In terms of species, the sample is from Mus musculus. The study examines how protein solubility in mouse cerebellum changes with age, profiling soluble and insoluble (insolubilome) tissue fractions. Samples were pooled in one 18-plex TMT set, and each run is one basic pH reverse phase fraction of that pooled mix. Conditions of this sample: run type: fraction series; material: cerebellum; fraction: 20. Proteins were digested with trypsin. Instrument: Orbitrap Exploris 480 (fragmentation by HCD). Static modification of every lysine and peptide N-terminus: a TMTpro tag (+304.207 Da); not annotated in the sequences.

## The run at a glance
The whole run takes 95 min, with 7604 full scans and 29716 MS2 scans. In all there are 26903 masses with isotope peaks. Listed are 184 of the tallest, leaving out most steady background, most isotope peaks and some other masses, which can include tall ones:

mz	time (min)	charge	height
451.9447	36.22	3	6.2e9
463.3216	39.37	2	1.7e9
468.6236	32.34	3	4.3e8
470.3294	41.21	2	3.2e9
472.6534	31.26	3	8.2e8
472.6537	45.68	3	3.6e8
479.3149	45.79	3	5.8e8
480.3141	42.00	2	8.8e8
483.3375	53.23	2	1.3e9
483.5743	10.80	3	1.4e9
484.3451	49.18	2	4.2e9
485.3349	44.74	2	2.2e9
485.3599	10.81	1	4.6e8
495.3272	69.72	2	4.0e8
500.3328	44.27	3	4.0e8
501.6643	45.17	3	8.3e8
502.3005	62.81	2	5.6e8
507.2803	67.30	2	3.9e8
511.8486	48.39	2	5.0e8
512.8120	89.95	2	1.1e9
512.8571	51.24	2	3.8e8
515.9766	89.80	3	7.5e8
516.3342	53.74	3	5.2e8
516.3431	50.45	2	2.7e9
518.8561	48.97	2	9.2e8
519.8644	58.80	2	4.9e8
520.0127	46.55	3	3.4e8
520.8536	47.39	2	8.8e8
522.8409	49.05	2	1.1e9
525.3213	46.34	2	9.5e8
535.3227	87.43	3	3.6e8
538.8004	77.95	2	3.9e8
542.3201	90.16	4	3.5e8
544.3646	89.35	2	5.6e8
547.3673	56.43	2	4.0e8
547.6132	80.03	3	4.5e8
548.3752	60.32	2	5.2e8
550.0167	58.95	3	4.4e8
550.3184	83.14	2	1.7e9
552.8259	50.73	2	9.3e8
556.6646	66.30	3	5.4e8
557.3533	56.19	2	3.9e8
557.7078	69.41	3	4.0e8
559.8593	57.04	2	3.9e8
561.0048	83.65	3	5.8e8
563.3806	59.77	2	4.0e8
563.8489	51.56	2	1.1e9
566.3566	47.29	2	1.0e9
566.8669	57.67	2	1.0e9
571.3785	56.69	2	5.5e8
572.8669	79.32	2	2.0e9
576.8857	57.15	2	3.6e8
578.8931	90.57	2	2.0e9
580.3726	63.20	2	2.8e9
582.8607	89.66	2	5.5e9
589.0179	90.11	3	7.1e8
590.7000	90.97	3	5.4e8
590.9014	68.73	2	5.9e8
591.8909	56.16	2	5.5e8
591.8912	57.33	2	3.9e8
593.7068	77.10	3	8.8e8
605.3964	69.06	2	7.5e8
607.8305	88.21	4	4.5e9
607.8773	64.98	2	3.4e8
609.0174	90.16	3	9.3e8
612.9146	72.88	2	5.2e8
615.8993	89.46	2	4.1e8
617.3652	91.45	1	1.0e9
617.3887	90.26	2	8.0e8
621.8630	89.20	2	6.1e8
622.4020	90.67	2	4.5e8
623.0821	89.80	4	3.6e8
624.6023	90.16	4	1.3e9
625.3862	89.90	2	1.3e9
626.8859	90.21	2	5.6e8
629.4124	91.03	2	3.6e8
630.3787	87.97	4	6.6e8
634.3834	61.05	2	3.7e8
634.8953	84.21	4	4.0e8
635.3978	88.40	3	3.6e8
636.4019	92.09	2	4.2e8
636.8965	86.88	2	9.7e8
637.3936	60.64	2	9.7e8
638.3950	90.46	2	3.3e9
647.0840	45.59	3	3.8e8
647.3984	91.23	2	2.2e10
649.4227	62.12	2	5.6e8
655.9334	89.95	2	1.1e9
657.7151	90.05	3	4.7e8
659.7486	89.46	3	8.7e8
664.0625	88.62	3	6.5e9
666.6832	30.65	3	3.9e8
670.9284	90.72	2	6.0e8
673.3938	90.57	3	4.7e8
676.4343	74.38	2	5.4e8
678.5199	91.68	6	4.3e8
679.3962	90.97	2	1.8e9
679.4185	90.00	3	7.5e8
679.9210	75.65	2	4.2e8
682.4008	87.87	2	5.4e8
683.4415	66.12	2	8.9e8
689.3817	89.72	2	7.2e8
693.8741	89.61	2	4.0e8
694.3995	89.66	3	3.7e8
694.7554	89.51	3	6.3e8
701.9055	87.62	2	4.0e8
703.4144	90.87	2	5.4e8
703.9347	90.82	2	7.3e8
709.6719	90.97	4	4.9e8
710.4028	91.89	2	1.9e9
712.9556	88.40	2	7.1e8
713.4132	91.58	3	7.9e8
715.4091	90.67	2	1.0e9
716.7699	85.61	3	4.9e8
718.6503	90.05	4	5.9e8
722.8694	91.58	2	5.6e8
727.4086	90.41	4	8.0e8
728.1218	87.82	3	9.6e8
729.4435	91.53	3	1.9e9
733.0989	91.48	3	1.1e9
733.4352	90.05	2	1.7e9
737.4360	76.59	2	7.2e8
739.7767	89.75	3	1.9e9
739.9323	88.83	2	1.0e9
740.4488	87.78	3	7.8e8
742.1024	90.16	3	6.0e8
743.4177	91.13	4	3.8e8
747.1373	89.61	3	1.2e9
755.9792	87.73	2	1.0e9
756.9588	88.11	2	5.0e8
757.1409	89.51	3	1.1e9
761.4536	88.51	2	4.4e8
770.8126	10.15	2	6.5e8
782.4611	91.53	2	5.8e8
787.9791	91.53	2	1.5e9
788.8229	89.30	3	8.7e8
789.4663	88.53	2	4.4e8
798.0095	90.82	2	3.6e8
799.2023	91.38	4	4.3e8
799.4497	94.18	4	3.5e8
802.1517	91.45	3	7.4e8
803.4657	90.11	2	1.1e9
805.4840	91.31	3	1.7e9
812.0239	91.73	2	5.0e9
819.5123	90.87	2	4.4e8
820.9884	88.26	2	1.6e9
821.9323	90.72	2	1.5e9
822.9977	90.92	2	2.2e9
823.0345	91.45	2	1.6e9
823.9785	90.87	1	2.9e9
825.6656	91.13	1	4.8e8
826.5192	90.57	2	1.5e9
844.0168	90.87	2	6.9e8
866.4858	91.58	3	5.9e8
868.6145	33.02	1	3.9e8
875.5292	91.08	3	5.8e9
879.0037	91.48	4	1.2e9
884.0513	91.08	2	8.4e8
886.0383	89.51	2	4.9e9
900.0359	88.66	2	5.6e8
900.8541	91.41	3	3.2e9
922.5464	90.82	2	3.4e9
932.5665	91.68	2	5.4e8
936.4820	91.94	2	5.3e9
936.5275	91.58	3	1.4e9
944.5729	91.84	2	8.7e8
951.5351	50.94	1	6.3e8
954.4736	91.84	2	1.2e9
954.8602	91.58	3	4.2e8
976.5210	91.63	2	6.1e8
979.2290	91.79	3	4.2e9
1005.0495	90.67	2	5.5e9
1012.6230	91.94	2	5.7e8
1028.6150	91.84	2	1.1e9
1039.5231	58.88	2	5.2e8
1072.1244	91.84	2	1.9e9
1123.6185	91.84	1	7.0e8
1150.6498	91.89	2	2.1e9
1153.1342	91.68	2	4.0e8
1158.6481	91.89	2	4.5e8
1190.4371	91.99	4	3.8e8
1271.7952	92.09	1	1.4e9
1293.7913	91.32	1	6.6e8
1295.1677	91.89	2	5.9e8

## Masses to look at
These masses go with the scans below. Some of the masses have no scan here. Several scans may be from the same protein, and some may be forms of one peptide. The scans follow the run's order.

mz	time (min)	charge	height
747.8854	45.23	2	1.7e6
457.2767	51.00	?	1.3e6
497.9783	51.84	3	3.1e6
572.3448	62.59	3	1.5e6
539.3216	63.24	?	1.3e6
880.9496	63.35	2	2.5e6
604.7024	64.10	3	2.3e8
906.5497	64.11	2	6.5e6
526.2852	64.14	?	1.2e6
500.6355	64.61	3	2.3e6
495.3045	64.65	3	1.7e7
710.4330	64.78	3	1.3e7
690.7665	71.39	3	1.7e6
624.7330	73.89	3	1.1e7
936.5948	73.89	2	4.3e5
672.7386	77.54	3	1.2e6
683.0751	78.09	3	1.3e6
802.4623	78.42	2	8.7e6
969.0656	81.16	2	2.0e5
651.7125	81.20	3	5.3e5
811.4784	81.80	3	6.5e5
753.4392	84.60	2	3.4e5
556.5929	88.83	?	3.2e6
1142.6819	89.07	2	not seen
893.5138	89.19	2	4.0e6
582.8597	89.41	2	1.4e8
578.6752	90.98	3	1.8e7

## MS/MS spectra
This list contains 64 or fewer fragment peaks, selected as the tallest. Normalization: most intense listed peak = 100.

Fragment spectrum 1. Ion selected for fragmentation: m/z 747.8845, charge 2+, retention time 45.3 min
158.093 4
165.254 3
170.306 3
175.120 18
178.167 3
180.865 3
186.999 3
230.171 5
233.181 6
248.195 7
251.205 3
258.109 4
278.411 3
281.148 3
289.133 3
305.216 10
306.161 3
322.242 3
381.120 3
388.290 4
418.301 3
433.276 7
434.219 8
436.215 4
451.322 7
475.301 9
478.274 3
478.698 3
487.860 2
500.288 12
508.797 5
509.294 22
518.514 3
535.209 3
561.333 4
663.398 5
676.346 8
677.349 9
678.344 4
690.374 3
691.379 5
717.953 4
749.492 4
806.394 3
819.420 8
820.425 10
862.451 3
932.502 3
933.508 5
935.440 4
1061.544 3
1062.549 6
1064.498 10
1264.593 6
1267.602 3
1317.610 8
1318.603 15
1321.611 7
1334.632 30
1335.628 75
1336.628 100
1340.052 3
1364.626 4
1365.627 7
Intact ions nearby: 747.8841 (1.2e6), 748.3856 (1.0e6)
Likeliest peptide: QQEELEQMR, 90%
Protein: Centrosomal protein of 120 kDa (Cep120, Q7TSG1)
Identified fragments: 158.09: y1-NH3; 175.12: y1; 289.13: y2-NH3; 305.22: whole tag; 306.16: y2; 433.28: b1; 434.22: y3; 561.33: b2; 676.35: y5; 690.37: b3; 819.42: b4; 932.50: b5; 1061.54: b6

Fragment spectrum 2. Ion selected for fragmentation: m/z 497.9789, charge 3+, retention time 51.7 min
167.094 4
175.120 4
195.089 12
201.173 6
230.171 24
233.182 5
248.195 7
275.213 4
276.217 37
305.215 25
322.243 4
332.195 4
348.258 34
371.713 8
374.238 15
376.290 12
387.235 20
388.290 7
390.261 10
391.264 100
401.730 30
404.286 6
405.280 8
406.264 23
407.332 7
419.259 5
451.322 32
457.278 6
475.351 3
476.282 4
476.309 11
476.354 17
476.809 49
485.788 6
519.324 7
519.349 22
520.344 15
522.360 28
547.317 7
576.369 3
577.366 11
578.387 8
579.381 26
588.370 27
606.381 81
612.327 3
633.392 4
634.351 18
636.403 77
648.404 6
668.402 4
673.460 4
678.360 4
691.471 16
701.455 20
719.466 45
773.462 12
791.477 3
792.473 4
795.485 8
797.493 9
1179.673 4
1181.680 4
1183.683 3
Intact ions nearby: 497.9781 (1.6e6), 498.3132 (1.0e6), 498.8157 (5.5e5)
Likeliest peptide: TLSLHGGAK, 99%
Protein: Homeobox protein engrailed-2 (En2, P09066)
Identified fragments: 167.09: internal HG-CO; 195.09: internal HG; 305.22: whole tag; 387.24: y5++; 406.26: b1; 451.32: y1; 457.28: b6++; 485.79: b7++; 519.35: b2; 522.36: y2; 578.39: a3; 579.38: y3; 588.37: b3-H2O; 606.38: b3; 636.40: y4; 691.47: a4; 701.46: b4-H2O; 719.47: b4; 773.46: y5

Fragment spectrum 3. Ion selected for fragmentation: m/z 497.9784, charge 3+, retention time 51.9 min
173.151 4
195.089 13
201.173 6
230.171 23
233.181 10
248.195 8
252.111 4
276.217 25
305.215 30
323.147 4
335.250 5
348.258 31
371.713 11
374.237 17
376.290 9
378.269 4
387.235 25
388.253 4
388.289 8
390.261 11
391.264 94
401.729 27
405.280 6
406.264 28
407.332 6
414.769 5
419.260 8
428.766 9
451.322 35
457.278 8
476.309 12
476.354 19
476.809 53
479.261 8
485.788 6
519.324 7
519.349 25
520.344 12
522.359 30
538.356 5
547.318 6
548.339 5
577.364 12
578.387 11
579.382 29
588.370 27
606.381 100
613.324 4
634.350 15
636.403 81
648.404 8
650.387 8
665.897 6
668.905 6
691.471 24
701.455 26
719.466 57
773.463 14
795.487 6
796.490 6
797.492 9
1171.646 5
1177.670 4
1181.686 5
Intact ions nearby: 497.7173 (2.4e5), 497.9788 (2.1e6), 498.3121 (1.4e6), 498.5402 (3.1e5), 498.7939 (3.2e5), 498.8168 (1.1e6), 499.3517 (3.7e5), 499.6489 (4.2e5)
The same precursor as scan 2 and at about the same time. Shared peaks include scan 2's b6++, b7++, y1, y2, y3, y4, y5 and y5++.
Likeliest peptide: TLSLHGGAK, 99%
Protein: Homeobox protein engrailed-2 (En2, P09066)
Identified fragments: 195.09: internal HG; 252.11: internal HGG; 305.22: whole tag; 323.15: internal HGGA; 378.27: a1; 387.24: y5++; 406.26: b1; 428.77: b5++; 451.32: y1; 457.28: b6++; 485.79: b7++; 519.35: b2; 522.36: y2; 578.39: a3; 579.38: y3; 588.37: b3-H2O; 606.38: b3; 636.40: y4; 691.47: a4; 701.46: b4-H2O; 719.47: b4; 773.46: y5

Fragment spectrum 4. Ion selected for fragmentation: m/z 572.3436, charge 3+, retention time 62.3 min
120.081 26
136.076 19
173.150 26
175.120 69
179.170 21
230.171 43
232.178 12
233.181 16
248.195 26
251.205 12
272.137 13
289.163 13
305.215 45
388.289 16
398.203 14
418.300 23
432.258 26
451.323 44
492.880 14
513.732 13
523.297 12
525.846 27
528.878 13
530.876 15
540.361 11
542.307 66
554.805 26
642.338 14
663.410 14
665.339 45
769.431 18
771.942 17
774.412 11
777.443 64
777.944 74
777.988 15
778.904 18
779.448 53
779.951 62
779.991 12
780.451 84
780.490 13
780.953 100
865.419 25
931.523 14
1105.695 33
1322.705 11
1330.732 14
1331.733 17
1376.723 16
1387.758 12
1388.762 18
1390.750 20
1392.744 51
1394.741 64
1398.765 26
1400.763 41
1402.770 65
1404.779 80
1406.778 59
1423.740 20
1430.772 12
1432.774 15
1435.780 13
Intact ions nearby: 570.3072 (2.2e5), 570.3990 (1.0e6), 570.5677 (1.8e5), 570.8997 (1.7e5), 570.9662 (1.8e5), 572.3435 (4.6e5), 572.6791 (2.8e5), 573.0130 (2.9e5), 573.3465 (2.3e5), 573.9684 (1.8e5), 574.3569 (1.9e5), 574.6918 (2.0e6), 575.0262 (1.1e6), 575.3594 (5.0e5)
Likeliest peptide: LKAEFQTNR, 90%
Protein: Homeobox protein engrailed-2 (En2, P09066)
Identified fragments: 120.08: immonium F; 175.12: y1; 272.14: y2-NH3; 289.16: y2; 305.22: whole tag; 418.30: b1; 525.85: b4++; 663.41: b6++; 665.34: y5; 865.42: y7

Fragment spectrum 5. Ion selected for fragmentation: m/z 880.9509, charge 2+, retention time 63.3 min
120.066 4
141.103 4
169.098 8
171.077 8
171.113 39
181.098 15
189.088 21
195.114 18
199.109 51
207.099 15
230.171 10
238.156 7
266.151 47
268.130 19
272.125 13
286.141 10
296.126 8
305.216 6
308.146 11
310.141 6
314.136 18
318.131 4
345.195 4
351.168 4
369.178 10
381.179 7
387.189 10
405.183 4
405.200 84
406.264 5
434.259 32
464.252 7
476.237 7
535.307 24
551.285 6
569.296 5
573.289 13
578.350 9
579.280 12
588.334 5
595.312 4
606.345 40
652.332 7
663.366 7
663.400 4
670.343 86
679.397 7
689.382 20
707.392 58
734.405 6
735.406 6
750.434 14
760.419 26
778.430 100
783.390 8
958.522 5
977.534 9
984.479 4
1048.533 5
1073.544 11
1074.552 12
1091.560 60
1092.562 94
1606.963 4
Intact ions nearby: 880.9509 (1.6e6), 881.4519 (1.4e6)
Likeliest peptide: ETATAPTDPPAPTST, 99%
Protein: ATP-dependent Clp protease proteolytic subunit, mitochondrial (Clpp, O88696)
Identified fragments: 120.07: y1; 141.10: internal AP-CO; 169.10: internal AP; 171.11: internal PT-CO; 181.10: internal PT-H2O; 189.09: y2-H2O; 195.11: internal PP; 199.11: internal PT; 207.10: y2; 266.15: internal PPA; 268.13: internal PTS-H2O; 286.14: internal PTS; 296.13: internal PTD-H2O; 305.22: whole tag; 308.15: y3; 310.14: internal DPP; 314.14: internal PTD; 381.18: internal DPPA; 387.19: y4-H2O; 405.20: y4; 406.26: a1; 434.26: b1; 464.25: internal PPAPT; 476.24: y5; 535.31: b2; 551.29: internal PPAPTS; 573.29: y6; 578.35: a3; 579.28: internal PTDPPA; 588.33: b3-H2O; 606.35: b3; 652.33: y7-H2O; 670.34: y7; 679.40: a4; 689.38: b4-H2O; 707.39: b4; 750.43: a5; 760.42: b5-H2O; 778.43: b5; 958.52: b7-H2O; 1073.54: b8-H2O; 1074.55: b8-H2O M+1; 1091.56: b8

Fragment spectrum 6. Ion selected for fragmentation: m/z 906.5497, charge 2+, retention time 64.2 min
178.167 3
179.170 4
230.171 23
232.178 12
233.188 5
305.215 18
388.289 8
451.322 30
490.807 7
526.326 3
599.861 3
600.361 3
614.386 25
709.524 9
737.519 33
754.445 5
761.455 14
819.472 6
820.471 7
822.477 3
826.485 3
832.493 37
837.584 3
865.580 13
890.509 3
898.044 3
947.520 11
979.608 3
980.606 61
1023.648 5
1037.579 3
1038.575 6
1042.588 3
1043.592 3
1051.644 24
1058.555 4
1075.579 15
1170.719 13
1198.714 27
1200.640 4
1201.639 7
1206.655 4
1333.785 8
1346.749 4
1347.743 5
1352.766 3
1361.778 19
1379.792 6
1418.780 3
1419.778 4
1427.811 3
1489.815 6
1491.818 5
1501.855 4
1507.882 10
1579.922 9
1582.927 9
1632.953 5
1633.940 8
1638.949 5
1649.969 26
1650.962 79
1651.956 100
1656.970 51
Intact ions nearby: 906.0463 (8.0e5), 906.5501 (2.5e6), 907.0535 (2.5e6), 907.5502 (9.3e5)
Likeliest peptide: KQDAFYK, 99%
Protein: MICOS complex subunit Mic19 (Chchd3, Q9CRB9)
Identified fragments: 305.22: whole tag; 451.32: y1; 526.33: b4++; 599.86: b5++; 600.36: b5++ M+1; 614.39: y2; 709.52: a1; 737.52: b1; 761.46: y3; 832.49: y4; 837.58: a2; 865.58: b2; 898.04: parent-NH3++; 947.52: y5; 980.61: b3; 1023.65: a4; 1051.64: b4; 1058.56: y6-NH3; 1075.58: y6; 1170.72: a5; 1198.71: b5; 1333.79: a6; 1361.78: b6

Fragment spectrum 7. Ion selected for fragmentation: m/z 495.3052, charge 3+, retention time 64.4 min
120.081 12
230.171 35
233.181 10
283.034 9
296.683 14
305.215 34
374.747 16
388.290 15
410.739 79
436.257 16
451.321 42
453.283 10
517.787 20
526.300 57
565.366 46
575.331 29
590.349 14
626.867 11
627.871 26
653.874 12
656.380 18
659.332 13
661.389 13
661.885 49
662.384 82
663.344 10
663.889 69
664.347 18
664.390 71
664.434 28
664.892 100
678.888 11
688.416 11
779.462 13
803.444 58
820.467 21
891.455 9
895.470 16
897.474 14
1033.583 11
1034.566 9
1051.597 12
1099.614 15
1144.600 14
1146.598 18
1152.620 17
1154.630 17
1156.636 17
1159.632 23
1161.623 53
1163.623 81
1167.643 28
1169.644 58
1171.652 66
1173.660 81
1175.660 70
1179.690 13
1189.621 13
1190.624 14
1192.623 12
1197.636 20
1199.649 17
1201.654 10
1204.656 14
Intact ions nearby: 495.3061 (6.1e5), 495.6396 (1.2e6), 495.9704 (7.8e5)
Likeliest peptide: MRLDVNK, 99%
Protein: Gamma-aminobutyric acid receptor subunit beta-2 (Gabrb2, P63137)
Identified fragments: 296.68: b2++; 305.22: whole tag; 410.74: b4++; 436.26: b1; 451.32: y1; 565.37: y2; 575.33: b2-NH3; 664.43: y3; 688.42: b3-NH3; 779.46: y4; 803.44: b4-NH3; 820.47: b4; 1033.58: b6

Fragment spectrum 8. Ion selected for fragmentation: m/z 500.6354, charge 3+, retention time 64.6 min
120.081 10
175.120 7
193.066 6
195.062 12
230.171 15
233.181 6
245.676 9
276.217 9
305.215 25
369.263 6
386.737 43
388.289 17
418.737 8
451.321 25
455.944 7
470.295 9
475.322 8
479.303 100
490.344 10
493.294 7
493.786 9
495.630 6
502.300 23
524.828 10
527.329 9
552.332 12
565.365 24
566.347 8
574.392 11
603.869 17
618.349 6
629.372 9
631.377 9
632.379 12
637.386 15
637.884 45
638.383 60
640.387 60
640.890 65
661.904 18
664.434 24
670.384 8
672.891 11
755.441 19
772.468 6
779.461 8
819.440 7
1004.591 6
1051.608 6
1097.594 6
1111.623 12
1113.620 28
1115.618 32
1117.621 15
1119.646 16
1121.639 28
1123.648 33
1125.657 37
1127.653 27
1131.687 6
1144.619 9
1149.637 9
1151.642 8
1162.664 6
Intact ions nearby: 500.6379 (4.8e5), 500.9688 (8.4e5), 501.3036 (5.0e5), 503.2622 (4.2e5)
Against scan 7, this peptide measures about 15.99 Da heavier. Recurring here: scan 7's y1, y2, y3 and y4. Moved by the same mass, divided by the ion's charge: scan 7's b4++ to 418.74.
Likeliest peptide: M(+15.99)RLDVNK, 90%
Protein: Gamma-aminobutyric acid receptor subunit beta-2 (Gabrb2, P63137)
Identified fragments: 305.22: whole tag; 418.74: b4++; 451.32: y1; 479.30: parent-CH4SO+++; 524.83: y6++; 565.37: y2; 664.43: y3; 772.47: b4-CH4SO; 779.46: y4; 819.44: b4-NH3

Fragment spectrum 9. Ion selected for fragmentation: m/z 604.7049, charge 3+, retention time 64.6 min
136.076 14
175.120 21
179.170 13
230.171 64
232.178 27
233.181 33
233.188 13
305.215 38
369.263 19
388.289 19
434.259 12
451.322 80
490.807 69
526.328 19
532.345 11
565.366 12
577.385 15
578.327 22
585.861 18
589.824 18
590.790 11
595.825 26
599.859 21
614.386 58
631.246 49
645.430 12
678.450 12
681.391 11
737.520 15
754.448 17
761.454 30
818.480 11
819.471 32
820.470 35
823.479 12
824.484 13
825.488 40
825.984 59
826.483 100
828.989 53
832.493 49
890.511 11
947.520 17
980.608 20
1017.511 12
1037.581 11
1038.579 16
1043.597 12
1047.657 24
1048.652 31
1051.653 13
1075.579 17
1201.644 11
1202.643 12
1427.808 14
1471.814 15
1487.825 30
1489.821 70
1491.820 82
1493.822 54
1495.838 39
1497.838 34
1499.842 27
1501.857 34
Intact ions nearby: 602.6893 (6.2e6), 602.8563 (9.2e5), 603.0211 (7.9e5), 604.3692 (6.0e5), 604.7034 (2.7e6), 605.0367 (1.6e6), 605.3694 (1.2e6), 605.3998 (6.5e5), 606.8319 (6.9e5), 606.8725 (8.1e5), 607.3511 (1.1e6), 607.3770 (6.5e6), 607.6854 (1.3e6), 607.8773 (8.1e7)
Same neutral mass as scan 6, at another charge and at about the same time. The peaks in common include scan 6's b4++, b5++, y1, y2, y3, y4, y5 and y6.
Likeliest peptide: KQDAFYK, 99%
Protein: MICOS complex subunit Mic19 (Chchd3, Q9CRB9)
Identified fragments: 136.08: immonium Y; 305.22: whole tag; 369.26: b1++; 451.32: y1; 490.81: b3++; 526.33: b4++; 599.86: b5++; 614.39: y2; 681.39: b6++; 737.52: b1; 761.45: y3; 832.49: y4; 947.52: y5; 980.61: b3; 1051.65: b4; 1075.58: y6

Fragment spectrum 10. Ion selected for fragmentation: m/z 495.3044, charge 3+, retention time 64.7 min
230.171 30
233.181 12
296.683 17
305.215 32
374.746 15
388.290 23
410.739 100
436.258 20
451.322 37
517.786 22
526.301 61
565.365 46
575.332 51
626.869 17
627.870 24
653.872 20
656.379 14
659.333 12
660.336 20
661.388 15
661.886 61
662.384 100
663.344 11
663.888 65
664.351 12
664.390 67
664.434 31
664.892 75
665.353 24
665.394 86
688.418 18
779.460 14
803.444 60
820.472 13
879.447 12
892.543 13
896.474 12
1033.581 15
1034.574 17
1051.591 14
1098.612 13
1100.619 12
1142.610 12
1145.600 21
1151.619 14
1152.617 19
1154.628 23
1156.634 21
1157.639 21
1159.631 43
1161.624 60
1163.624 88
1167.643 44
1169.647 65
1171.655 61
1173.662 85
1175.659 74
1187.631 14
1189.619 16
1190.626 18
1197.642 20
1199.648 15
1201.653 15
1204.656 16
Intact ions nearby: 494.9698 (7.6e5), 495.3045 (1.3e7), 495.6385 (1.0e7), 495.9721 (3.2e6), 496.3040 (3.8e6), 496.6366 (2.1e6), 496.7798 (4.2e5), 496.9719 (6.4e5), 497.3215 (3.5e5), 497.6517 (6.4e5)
Same precursor as scan 7 and at about the same time. Shared peaks include scan 7's b2++, b4, b4++, b6, y1, y2, y3 and y4.
Likeliest peptide: MRLDVNK, 99%
Protein: Gamma-aminobutyric acid receptor subunit beta-2 (Gabrb2, P63137)
Identified fragments: 296.68: b2++; 305.22: whole tag; 410.74: b4++; 436.26: b1; 451.32: y1; 565.37: y2; 575.33: b2-NH3; 664.43: y3; 688.42: b3-NH3; 779.46: y4; 803.44: b4-NH3; 820.47: b4; 892.54: y5; 1033.58: b6

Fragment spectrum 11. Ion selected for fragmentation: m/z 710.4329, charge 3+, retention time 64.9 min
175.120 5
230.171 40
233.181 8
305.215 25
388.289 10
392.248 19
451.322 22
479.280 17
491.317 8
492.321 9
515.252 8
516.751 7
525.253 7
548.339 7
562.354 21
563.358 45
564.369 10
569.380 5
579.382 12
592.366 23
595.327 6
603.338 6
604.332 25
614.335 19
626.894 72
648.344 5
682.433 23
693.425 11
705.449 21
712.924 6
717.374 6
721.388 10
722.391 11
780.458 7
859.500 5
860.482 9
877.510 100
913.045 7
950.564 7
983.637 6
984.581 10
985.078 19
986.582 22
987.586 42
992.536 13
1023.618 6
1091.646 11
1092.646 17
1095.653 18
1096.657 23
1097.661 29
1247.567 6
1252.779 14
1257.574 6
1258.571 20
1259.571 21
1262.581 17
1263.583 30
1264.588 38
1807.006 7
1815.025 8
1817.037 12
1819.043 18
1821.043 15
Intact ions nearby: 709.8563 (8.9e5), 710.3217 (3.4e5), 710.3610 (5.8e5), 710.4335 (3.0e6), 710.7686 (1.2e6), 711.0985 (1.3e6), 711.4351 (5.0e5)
Likeliest peptide: SSIIKDPSNQK, 99%
Protein: Inactive phospholipase C-like protein 1 (Plcl1, Q3USB7)
Identified fragments: 305.22: whole tag; 392.25: b1; 451.32: y1; 479.28: b2; 562.35: y2-NH3; 564.37: a3; 569.38: b5++; 579.38: y2; 592.37: b3; 626.89: b6++; 693.43: y3; 705.45: b4; 712.92: y7++; 780.46: y4; 859.50: y5-H2O; 860.48: y5-NH3; 877.51: y5; 992.54: y6; 1252.78: b6

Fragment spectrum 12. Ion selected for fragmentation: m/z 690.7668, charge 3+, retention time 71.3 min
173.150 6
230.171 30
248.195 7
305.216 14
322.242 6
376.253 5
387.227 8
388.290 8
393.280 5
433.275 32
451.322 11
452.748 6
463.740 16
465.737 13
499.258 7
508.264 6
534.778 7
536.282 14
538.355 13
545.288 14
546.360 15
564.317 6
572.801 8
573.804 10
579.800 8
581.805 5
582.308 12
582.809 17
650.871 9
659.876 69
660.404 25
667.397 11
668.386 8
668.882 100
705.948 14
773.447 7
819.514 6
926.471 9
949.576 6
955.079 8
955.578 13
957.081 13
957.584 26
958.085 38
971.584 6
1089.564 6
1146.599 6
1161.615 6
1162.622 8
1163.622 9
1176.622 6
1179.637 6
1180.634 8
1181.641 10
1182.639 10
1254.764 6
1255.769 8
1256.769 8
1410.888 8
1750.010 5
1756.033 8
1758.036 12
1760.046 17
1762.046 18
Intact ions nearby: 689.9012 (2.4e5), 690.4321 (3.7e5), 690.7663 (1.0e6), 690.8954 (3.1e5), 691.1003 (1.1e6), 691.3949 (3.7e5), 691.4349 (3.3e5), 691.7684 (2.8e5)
Likeliest peptide: QLNPTLKESK, 99%
Protein: Inactive phospholipase C-like protein 1 (Plcl1, Q3USB7)
Identified fragments: 305.22: whole tag; 433.28: b1; 451.32: y1; 538.36: y2; 546.36: b2; 660.40: b3; 667.40: y3; 705.95: y7++; 819.51: y9++; 971.58: b6; 1410.89: y7

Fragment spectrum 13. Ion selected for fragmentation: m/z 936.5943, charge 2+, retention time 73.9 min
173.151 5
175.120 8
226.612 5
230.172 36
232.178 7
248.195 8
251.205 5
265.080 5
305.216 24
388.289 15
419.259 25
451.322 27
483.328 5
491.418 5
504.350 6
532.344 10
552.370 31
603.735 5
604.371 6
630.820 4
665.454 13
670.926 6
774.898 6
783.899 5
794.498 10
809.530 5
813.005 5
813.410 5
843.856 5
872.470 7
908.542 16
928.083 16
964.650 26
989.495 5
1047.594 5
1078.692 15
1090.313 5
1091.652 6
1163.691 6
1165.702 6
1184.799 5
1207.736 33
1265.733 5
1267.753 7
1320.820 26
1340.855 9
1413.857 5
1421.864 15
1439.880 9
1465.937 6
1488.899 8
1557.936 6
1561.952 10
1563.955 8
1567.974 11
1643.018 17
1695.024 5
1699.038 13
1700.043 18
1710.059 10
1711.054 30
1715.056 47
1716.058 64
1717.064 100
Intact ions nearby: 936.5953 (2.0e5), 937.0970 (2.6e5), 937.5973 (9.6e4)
Likeliest peptide: NLKNEITK, 99%
Protein: Coatomer subunit alpha (Copa, Q8CIE6)
Identified fragments: 305.22: whole tag; 419.26: b1; 451.32: y1; 504.35: a2; 532.34: b2; 552.37: y2; 604.37: b5++; 665.45: y3; 670.93: y6++; 794.50: y4; 908.54: y5; 928.08: parent-NH3++; 964.65: b3; 1078.69: b4; 1207.74: b5; 1320.82: b6; 1340.86: y6; 1421.86: b7

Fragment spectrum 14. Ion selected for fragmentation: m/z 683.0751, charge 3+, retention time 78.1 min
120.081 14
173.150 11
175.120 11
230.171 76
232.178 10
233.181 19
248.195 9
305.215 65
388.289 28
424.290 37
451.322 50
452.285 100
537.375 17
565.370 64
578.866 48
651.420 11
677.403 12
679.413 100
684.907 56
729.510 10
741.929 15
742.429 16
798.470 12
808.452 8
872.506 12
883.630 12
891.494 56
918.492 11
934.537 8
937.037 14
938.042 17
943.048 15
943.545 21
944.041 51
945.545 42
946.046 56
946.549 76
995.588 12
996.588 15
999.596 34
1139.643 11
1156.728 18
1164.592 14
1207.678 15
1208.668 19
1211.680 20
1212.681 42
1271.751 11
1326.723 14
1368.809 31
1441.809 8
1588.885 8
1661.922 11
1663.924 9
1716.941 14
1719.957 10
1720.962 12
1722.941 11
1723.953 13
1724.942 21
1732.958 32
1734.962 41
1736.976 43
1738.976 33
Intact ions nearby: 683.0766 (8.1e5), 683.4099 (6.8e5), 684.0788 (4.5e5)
Likeliest peptide: FLNPDGSEKK, 99%
Protein: Prostacyclin synthase (Ptgis, O35074)
Identified fragments: 120.08: immonium F; 305.22: whole tag; 424.29: a1; 451.32: y1; 452.29: b1; 537.38: a2; 565.37: b2; 578.87: y5++; 651.42: a3; 677.40: parent-NH3+++; 679.41: b3; 684.91: y7++; 741.93: y8++; 742.43: y8++ M+1; 798.47: y9++; 883.63: y2; 891.49: b5; 918.49: internal PDGSEK; 1156.73: y5; 1164.59: b8; 1271.75: y6; 1368.81: y7

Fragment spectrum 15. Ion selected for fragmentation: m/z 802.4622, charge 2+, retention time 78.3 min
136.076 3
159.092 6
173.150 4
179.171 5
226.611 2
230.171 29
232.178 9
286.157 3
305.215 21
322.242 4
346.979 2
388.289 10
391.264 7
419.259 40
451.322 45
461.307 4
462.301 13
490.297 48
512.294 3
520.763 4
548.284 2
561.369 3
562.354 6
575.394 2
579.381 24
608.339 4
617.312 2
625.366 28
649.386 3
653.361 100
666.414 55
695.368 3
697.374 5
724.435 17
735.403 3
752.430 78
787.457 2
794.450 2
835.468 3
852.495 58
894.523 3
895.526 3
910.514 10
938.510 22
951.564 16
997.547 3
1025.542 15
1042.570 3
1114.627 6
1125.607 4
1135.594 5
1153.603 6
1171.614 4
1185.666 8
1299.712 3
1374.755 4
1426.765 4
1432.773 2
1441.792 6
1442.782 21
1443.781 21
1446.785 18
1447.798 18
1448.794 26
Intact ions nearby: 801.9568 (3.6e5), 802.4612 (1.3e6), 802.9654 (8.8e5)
Likeliest peptide: NAYVWSQK, 99%
Protein: Actin-related protein 2/3 complex subunit 1A (Arpc1a, Q9R0Q6)
Identified fragments: 136.08: immonium Y; 159.09: immonium W; 286.16: internal VW; 305.22: whole tag; 391.26: a1; 419.26: b1; 451.32: y1; 462.30: a2; 490.30: b2; 561.37: y2-H2O; 562.35: y2-NH3; 579.38: y2; 625.37: a3; 649.39: y3-NH3; 653.36: b3; 666.41: y3; 724.44: a4; 735.40: b4-NH3; 752.43: b4; 835.47: y4-NH3; 852.50: y4; 910.51: a5; 938.51: b5; 951.56: y5; 997.55: a6; 1025.54: b6; 1114.63: y6; 1125.61: a7; 1135.59: b7-H2O; 1153.60: b7; 1185.67: y7

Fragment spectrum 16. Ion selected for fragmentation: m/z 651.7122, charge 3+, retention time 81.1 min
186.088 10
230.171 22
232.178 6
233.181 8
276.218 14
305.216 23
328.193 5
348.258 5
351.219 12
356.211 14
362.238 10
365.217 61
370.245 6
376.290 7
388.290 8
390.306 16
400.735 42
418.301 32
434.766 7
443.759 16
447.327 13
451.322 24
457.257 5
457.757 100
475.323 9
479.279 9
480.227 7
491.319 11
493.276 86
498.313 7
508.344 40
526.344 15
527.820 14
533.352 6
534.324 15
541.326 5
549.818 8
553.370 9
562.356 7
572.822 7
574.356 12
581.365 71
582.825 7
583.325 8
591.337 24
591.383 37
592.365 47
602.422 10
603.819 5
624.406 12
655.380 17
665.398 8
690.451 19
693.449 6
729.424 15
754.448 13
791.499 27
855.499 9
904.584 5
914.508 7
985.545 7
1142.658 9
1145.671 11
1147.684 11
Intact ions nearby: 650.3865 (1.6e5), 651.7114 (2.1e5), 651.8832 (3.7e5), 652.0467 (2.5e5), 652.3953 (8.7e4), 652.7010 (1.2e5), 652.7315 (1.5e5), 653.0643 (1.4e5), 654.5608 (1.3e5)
Likeliest peptide: SVTHANALTVM(+15.99)GK, 99%
Protein: Band 3 anion transport protein (Slc4a1, P04919)
Identified fragments: 186.09: internal AN; 305.22: whole tag; 328.19: y3++; 356.21: b4-H2O++; 365.22: b4++; 400.74: b5++; 451.32: y1; 457.76: b6++; 491.32: b2; 493.28: b7++; 508.34: y2; 549.82: b8++; 574.36: b3-H2O; 591.34: b9-H2O++; 591.38: y3-CH4SO; 592.37: b3; 655.38: y3; 690.45: y4-CH4SO; 729.42: b4; 754.45: y4; 791.50: y5-CH4SO; 855.50: y5; 904.58: y6-CH4SO; 914.51: b6; 985.55: b7

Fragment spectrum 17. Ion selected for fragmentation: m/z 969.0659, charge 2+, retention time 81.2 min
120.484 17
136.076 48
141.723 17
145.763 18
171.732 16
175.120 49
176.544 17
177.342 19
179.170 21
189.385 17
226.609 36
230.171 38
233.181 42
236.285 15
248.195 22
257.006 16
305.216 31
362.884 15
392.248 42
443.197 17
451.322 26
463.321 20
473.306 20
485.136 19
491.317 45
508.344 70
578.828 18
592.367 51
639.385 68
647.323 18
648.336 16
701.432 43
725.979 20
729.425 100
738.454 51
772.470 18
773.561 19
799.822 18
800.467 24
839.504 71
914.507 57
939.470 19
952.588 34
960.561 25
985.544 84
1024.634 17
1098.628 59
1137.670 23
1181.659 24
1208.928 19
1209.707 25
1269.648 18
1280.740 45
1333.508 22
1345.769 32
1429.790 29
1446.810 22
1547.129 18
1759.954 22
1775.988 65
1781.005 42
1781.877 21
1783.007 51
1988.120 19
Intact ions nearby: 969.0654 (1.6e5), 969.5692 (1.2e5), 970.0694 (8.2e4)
Relative to scan 16, this peptide measures about 16.00 Da lighter. Recurring here: scan 16's b2, b3, b4, b6, b7, y1 and y2. Shifted by that mass: scan 16's y3 to 639.39, y4 to 738.45, y5 to 839.50.
Likeliest peptide: SVTHANALTVMGK, 99%
Protein: Band 3 anion transport protein (Slc4a1, P04919)
Identified fragments: 305.22: whole tag; 392.25: b1; 451.32: y1; 463.32: a2; 473.31: b2-H2O; 491.32: b2; 508.34: y2; 592.37: b3; 639.39: y3; 701.43: a4; 729.43: b4; 738.45: y4; 772.47: a5; 800.47: b5; 839.50: y5; 914.51: b6; 952.59: y6; 960.56: parent-NH3++; 985.54: b7; 1098.63: b8; 1137.67: y8; 1181.66: b9-H2O; 1280.74: b10-H2O; 1345.77: y10; 1429.79: b11; 1446.81: y11

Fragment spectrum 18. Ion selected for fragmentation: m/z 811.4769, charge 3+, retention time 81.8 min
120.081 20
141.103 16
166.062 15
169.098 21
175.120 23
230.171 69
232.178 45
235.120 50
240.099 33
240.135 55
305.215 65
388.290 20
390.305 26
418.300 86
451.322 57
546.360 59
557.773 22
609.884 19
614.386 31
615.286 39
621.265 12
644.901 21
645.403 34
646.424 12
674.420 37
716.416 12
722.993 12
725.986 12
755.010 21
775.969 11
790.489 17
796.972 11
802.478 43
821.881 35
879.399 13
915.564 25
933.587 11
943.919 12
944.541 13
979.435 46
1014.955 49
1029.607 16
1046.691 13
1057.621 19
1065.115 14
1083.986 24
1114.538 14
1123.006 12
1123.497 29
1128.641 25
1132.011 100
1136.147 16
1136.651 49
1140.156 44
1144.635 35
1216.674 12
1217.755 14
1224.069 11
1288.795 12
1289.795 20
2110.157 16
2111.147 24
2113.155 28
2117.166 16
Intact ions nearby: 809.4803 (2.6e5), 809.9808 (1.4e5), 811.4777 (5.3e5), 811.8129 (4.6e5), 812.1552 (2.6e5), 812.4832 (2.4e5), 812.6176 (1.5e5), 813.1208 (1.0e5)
Likeliest peptide: LQQQLNDAGNKYK, 99%
Protein: Centrosomal protein of 120 kDa (Cep120, Q7TSG1)
Identified fragments: 305.22: whole tag; 390.31: a1; 418.30: b1; 451.32: y1; 546.36: b2; 614.39: y2; 644.90: y6++; 646.42: a3; 674.42: b3; 802.48: b4; 915.56: b5; 1029.61: b6; 1046.69: y3; 1144.64: b7; 1217.76: y5; 1288.80: y6

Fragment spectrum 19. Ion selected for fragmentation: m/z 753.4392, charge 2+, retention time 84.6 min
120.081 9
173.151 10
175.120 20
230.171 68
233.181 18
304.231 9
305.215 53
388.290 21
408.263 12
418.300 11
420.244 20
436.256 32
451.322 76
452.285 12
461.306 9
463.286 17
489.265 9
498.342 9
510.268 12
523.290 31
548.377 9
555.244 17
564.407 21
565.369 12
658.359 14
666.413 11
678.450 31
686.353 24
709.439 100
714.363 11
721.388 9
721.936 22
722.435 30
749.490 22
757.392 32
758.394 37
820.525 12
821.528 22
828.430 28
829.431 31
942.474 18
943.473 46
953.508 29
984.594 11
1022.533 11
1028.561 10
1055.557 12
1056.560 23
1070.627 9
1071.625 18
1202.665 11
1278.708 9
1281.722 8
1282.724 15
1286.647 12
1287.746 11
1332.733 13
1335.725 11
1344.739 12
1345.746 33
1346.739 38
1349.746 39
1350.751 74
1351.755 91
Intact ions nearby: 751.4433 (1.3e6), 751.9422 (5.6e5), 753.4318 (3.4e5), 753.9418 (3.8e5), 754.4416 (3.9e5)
Likeliest peptide: MSYAANLK, 99%
Protein: E3 ubiquitin-protein ligase UBR5 (Ubr5, Q80TP3)
Identified fragments: 305.22: whole tag; 408.26: a1; 436.26: b1; 451.32: y1; 523.29: b2; 564.41: y2; 658.36: a3; 678.45: y3; 686.35: b3; 749.49: y4; 757.39: b4; 820.53: y5; 828.43: b5; 942.47: b6; 1055.56: b7; 1070.63: y7

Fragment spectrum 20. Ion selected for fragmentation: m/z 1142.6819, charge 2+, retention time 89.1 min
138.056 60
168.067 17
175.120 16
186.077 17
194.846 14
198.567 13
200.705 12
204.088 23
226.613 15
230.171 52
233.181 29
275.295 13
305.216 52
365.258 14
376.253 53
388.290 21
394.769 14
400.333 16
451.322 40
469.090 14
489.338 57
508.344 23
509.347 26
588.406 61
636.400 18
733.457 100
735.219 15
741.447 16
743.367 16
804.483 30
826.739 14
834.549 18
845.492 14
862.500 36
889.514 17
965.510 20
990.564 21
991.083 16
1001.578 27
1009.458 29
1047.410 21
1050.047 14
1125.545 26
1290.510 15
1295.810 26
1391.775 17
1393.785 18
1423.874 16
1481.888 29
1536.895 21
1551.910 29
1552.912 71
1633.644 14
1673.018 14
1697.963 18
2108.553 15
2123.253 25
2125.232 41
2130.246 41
Likeliest peptide: ALVSEWKEPQGK, 99%
Protein: DNA damage-binding protein 1 (Ddb1, Q3U1J4)
Identified fragments: 305.22: whole tag; 376.25: b1; 451.32: y1; 489.34: b2; 508.34: y2; 588.41: b3; 636.40: y3; 733.46: y4; 804.48: b5; 845.49: internal WKEP; 862.50: y5; 889.51: y10-H2O++; 990.56: b6; 1551.91: b8

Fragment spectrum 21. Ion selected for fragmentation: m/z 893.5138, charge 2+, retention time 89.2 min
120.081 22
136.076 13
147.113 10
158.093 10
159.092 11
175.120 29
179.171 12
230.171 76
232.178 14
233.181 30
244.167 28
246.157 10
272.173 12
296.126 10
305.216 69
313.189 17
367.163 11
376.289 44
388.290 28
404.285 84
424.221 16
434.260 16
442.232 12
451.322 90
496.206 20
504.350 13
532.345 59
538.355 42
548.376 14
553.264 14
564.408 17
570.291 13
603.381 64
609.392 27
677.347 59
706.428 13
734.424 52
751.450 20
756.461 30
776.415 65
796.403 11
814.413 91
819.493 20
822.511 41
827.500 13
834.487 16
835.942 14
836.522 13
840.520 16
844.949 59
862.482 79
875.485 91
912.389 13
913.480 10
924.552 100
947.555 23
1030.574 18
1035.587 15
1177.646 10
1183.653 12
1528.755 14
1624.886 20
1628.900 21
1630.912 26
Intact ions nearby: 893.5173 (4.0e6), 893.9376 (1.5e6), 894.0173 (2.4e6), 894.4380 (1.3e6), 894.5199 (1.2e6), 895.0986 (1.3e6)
Likeliest peptide: VQAMQPAFASK, 99%
Protein: E3 ubiquitin-protein ligase UBR5 (Ubr5, Q80TP3)
Identified fragments: 120.08: immonium F; 305.22: whole tag; 376.29: a1; 404.29: b1; 451.32: y1; 504.35: a2; 532.35: b2; 538.36: y2; 603.38: b3; 609.39: y3; 706.43: a4; 734.42: b4; 756.46: y4; 827.50: y5; 834.49: a5; 862.48: b5; 924.55: y6; 1030.57: b7; 1035.59: y7-NH3; 1177.65: b8; 1183.65: y8

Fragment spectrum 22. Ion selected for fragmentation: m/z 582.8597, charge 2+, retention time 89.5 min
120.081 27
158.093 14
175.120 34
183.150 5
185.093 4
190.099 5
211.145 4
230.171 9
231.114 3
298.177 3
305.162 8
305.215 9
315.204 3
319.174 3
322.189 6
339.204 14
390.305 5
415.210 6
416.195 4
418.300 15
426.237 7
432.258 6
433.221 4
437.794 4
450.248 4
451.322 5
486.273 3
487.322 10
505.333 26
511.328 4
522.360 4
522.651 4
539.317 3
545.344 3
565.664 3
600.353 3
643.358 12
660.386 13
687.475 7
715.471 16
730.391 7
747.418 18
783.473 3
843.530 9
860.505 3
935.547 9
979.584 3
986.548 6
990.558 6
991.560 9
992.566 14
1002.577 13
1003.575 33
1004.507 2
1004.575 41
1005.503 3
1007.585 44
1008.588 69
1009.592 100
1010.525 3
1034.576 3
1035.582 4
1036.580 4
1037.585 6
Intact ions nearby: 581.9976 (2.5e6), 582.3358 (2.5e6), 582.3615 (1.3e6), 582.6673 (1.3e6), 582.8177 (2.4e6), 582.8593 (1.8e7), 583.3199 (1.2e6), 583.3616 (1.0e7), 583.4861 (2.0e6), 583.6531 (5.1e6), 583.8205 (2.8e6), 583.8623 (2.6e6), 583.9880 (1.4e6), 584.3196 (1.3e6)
Likeliest peptide: ISPLQFR, 90%; alternatively LSPLQFR, 10%
The sequence fits with Ile and with Leu.
Protein: Coatomer subunit alpha (Copa, Q8CIE6) (or a close relative)
Identified fragments, assuming the first: 120.08: immonium F; 158.09: y1-NH3; 175.12: y1; 298.18: internal SPL; 305.16: y2-NH3; 305.22: whole tag; 322.19: y2; 339.20: internal PLQ; 390.31: a1; 418.30: b1; 426.24: internal SPLQ; 433.22: y3-NH3; 450.25: y3; 486.27: internal PLQF; 487.32: b2-H2O; 505.33: b2; 643.36: y5-NH3; 660.39: y5; 687.48: a4; 715.47: b4; 730.39: y6-NH3; 747.42: y6; 843.53: b5

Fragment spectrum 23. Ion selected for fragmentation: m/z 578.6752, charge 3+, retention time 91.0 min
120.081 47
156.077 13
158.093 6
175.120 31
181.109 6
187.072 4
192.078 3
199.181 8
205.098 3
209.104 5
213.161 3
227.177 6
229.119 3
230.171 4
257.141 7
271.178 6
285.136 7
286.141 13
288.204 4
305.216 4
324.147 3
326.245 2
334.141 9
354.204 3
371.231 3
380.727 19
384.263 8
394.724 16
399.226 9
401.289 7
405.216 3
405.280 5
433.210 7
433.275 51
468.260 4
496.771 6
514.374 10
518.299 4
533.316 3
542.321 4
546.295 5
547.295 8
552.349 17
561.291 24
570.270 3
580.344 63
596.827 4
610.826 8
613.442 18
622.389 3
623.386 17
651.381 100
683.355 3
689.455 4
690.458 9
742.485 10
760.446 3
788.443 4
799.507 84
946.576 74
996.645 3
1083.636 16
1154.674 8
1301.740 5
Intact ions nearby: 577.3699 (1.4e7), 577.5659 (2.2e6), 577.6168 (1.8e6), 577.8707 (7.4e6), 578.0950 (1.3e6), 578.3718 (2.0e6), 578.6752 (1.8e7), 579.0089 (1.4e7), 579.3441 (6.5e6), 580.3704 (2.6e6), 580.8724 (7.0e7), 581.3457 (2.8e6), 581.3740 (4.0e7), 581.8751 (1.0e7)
Likeliest peptide: QFAHFGEVILIR, 99%
Protein: Synaptojanin-1 (Synj1, Q8CHC4)
Identified fragments: 120.08: immonium F; 158.09: y1-NH3; 175.12: y1; 181.11: internal AH-CO; 187.07: internal GE; 199.18: internal IL-CO; 205.10: internal FG; 209.10: internal AH; 213.16: internal VI; 227.18: internal IL; 229.12: internal EV; 257.14: internal HF-CO; 271.18: y2-NH3; 285.14: internal HF; 286.14: internal GEV; 288.20: y2; 305.22: whole tag; 326.25: internal VIL; 334.14: internal FGE; 384.26: y3-NH3; 394.72: b4++; 399.23: internal GEVI; 401.29: y3; 405.28: a1; 433.21: internal FGEV; 433.28: b1; 468.26: b5++; 496.77: b6++; 514.37: y4; 533.32: y9-H2O++; 542.32: y9++; 552.35: a2; 561.29: b7++; 580.34: b2; 610.83: b8++; 613.44: y5; 623.39: a3; 651.38: b3; 742.49: y6; 760.45: a4; 788.44: b4; 799.51: y7; 946.58: y8; 1083.64: y9; 1154.67: y10; 1301.74: y11

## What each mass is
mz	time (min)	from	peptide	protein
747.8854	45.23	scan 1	QQEELEQMR	Cep120
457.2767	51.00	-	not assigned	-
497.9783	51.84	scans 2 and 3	TLSLHGGAK	En2
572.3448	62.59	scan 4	LKAEFQTNR	En2
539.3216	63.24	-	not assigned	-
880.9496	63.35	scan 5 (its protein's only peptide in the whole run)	ETATAPTDPPAPTST	Clpp (rests on one peptide)
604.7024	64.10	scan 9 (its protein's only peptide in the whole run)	KQDAFYK	Chchd3 (rests on one peptide)
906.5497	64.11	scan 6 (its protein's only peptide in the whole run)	KQDAFYK	Chchd3 (rests on one peptide)
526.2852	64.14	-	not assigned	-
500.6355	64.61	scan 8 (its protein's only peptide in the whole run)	M(+15.99)RLDVNK	Gabrb2 (rests on one peptide)
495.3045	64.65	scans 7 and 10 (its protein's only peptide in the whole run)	MRLDVNK	Gabrb2 (rests on one peptide)
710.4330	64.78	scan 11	SSIIKDPSNQK	Plcl1
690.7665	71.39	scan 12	QLNPTLKESK	Plcl1
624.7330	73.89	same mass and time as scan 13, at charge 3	NLKNEITK	Copa
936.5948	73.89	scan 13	NLKNEITK	Copa
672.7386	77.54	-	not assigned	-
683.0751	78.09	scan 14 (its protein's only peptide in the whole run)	FLNPDGSEKK	Ptgis (rests on one peptide)
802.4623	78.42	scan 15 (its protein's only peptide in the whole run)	NAYVWSQK	Arpc1a (rests on one peptide)
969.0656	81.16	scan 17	SVTHANALTVMGK	Slc4a1
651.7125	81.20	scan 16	SVTHANALTVM(+15.99)GK	Slc4a1
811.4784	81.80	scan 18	LQQQLNDAGNKYK	Cep120
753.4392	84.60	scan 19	MSYAANLK	Ubr5
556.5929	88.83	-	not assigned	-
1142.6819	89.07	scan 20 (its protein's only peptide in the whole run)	ALVSEWKEPQGK	Ddb1 (rests on one peptide)
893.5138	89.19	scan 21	VQAMQPAFASK	Ubr5
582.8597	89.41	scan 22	ISPLQFR	Copa (or a close relative)
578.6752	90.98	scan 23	QFAHFGEVILIR	Synj1

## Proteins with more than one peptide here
- Scans 1 and 18: 2 peptides of Centrosomal protein of 120 kDa (Cep120, Q7TSG1). These scans cover residues 786-798 and 876-884 of its 988 residues.
- Scans 2, 3 and 4: 2 peptides of Homeobox protein engrailed-2 (En2, P09066). These scans cover residues 151-159 and 250-258 of its 324 residues.
- Scans 11 and 12: 2 peptides of Inactive phospholipase C-like protein 1 (Plcl1, Q3USB7). These scans cover residues 77-87 and 271-280 of its 1096 residues.
- Scans 13 and 22: 2 peptides of Coatomer subunit alpha (Copa, Q8CIE6). These scans cover residues 439-446 and 1218-1224 of its 1224 residues. 1 of the peptides could also come from a close relative.
- Scans 19 and 21: 2 peptides of E3 ubiquitin-protein ligase UBR5 (Ubr5, Q80TP3). These scans cover residues 2096-2103 and 2399-2409 of its 2792 residues.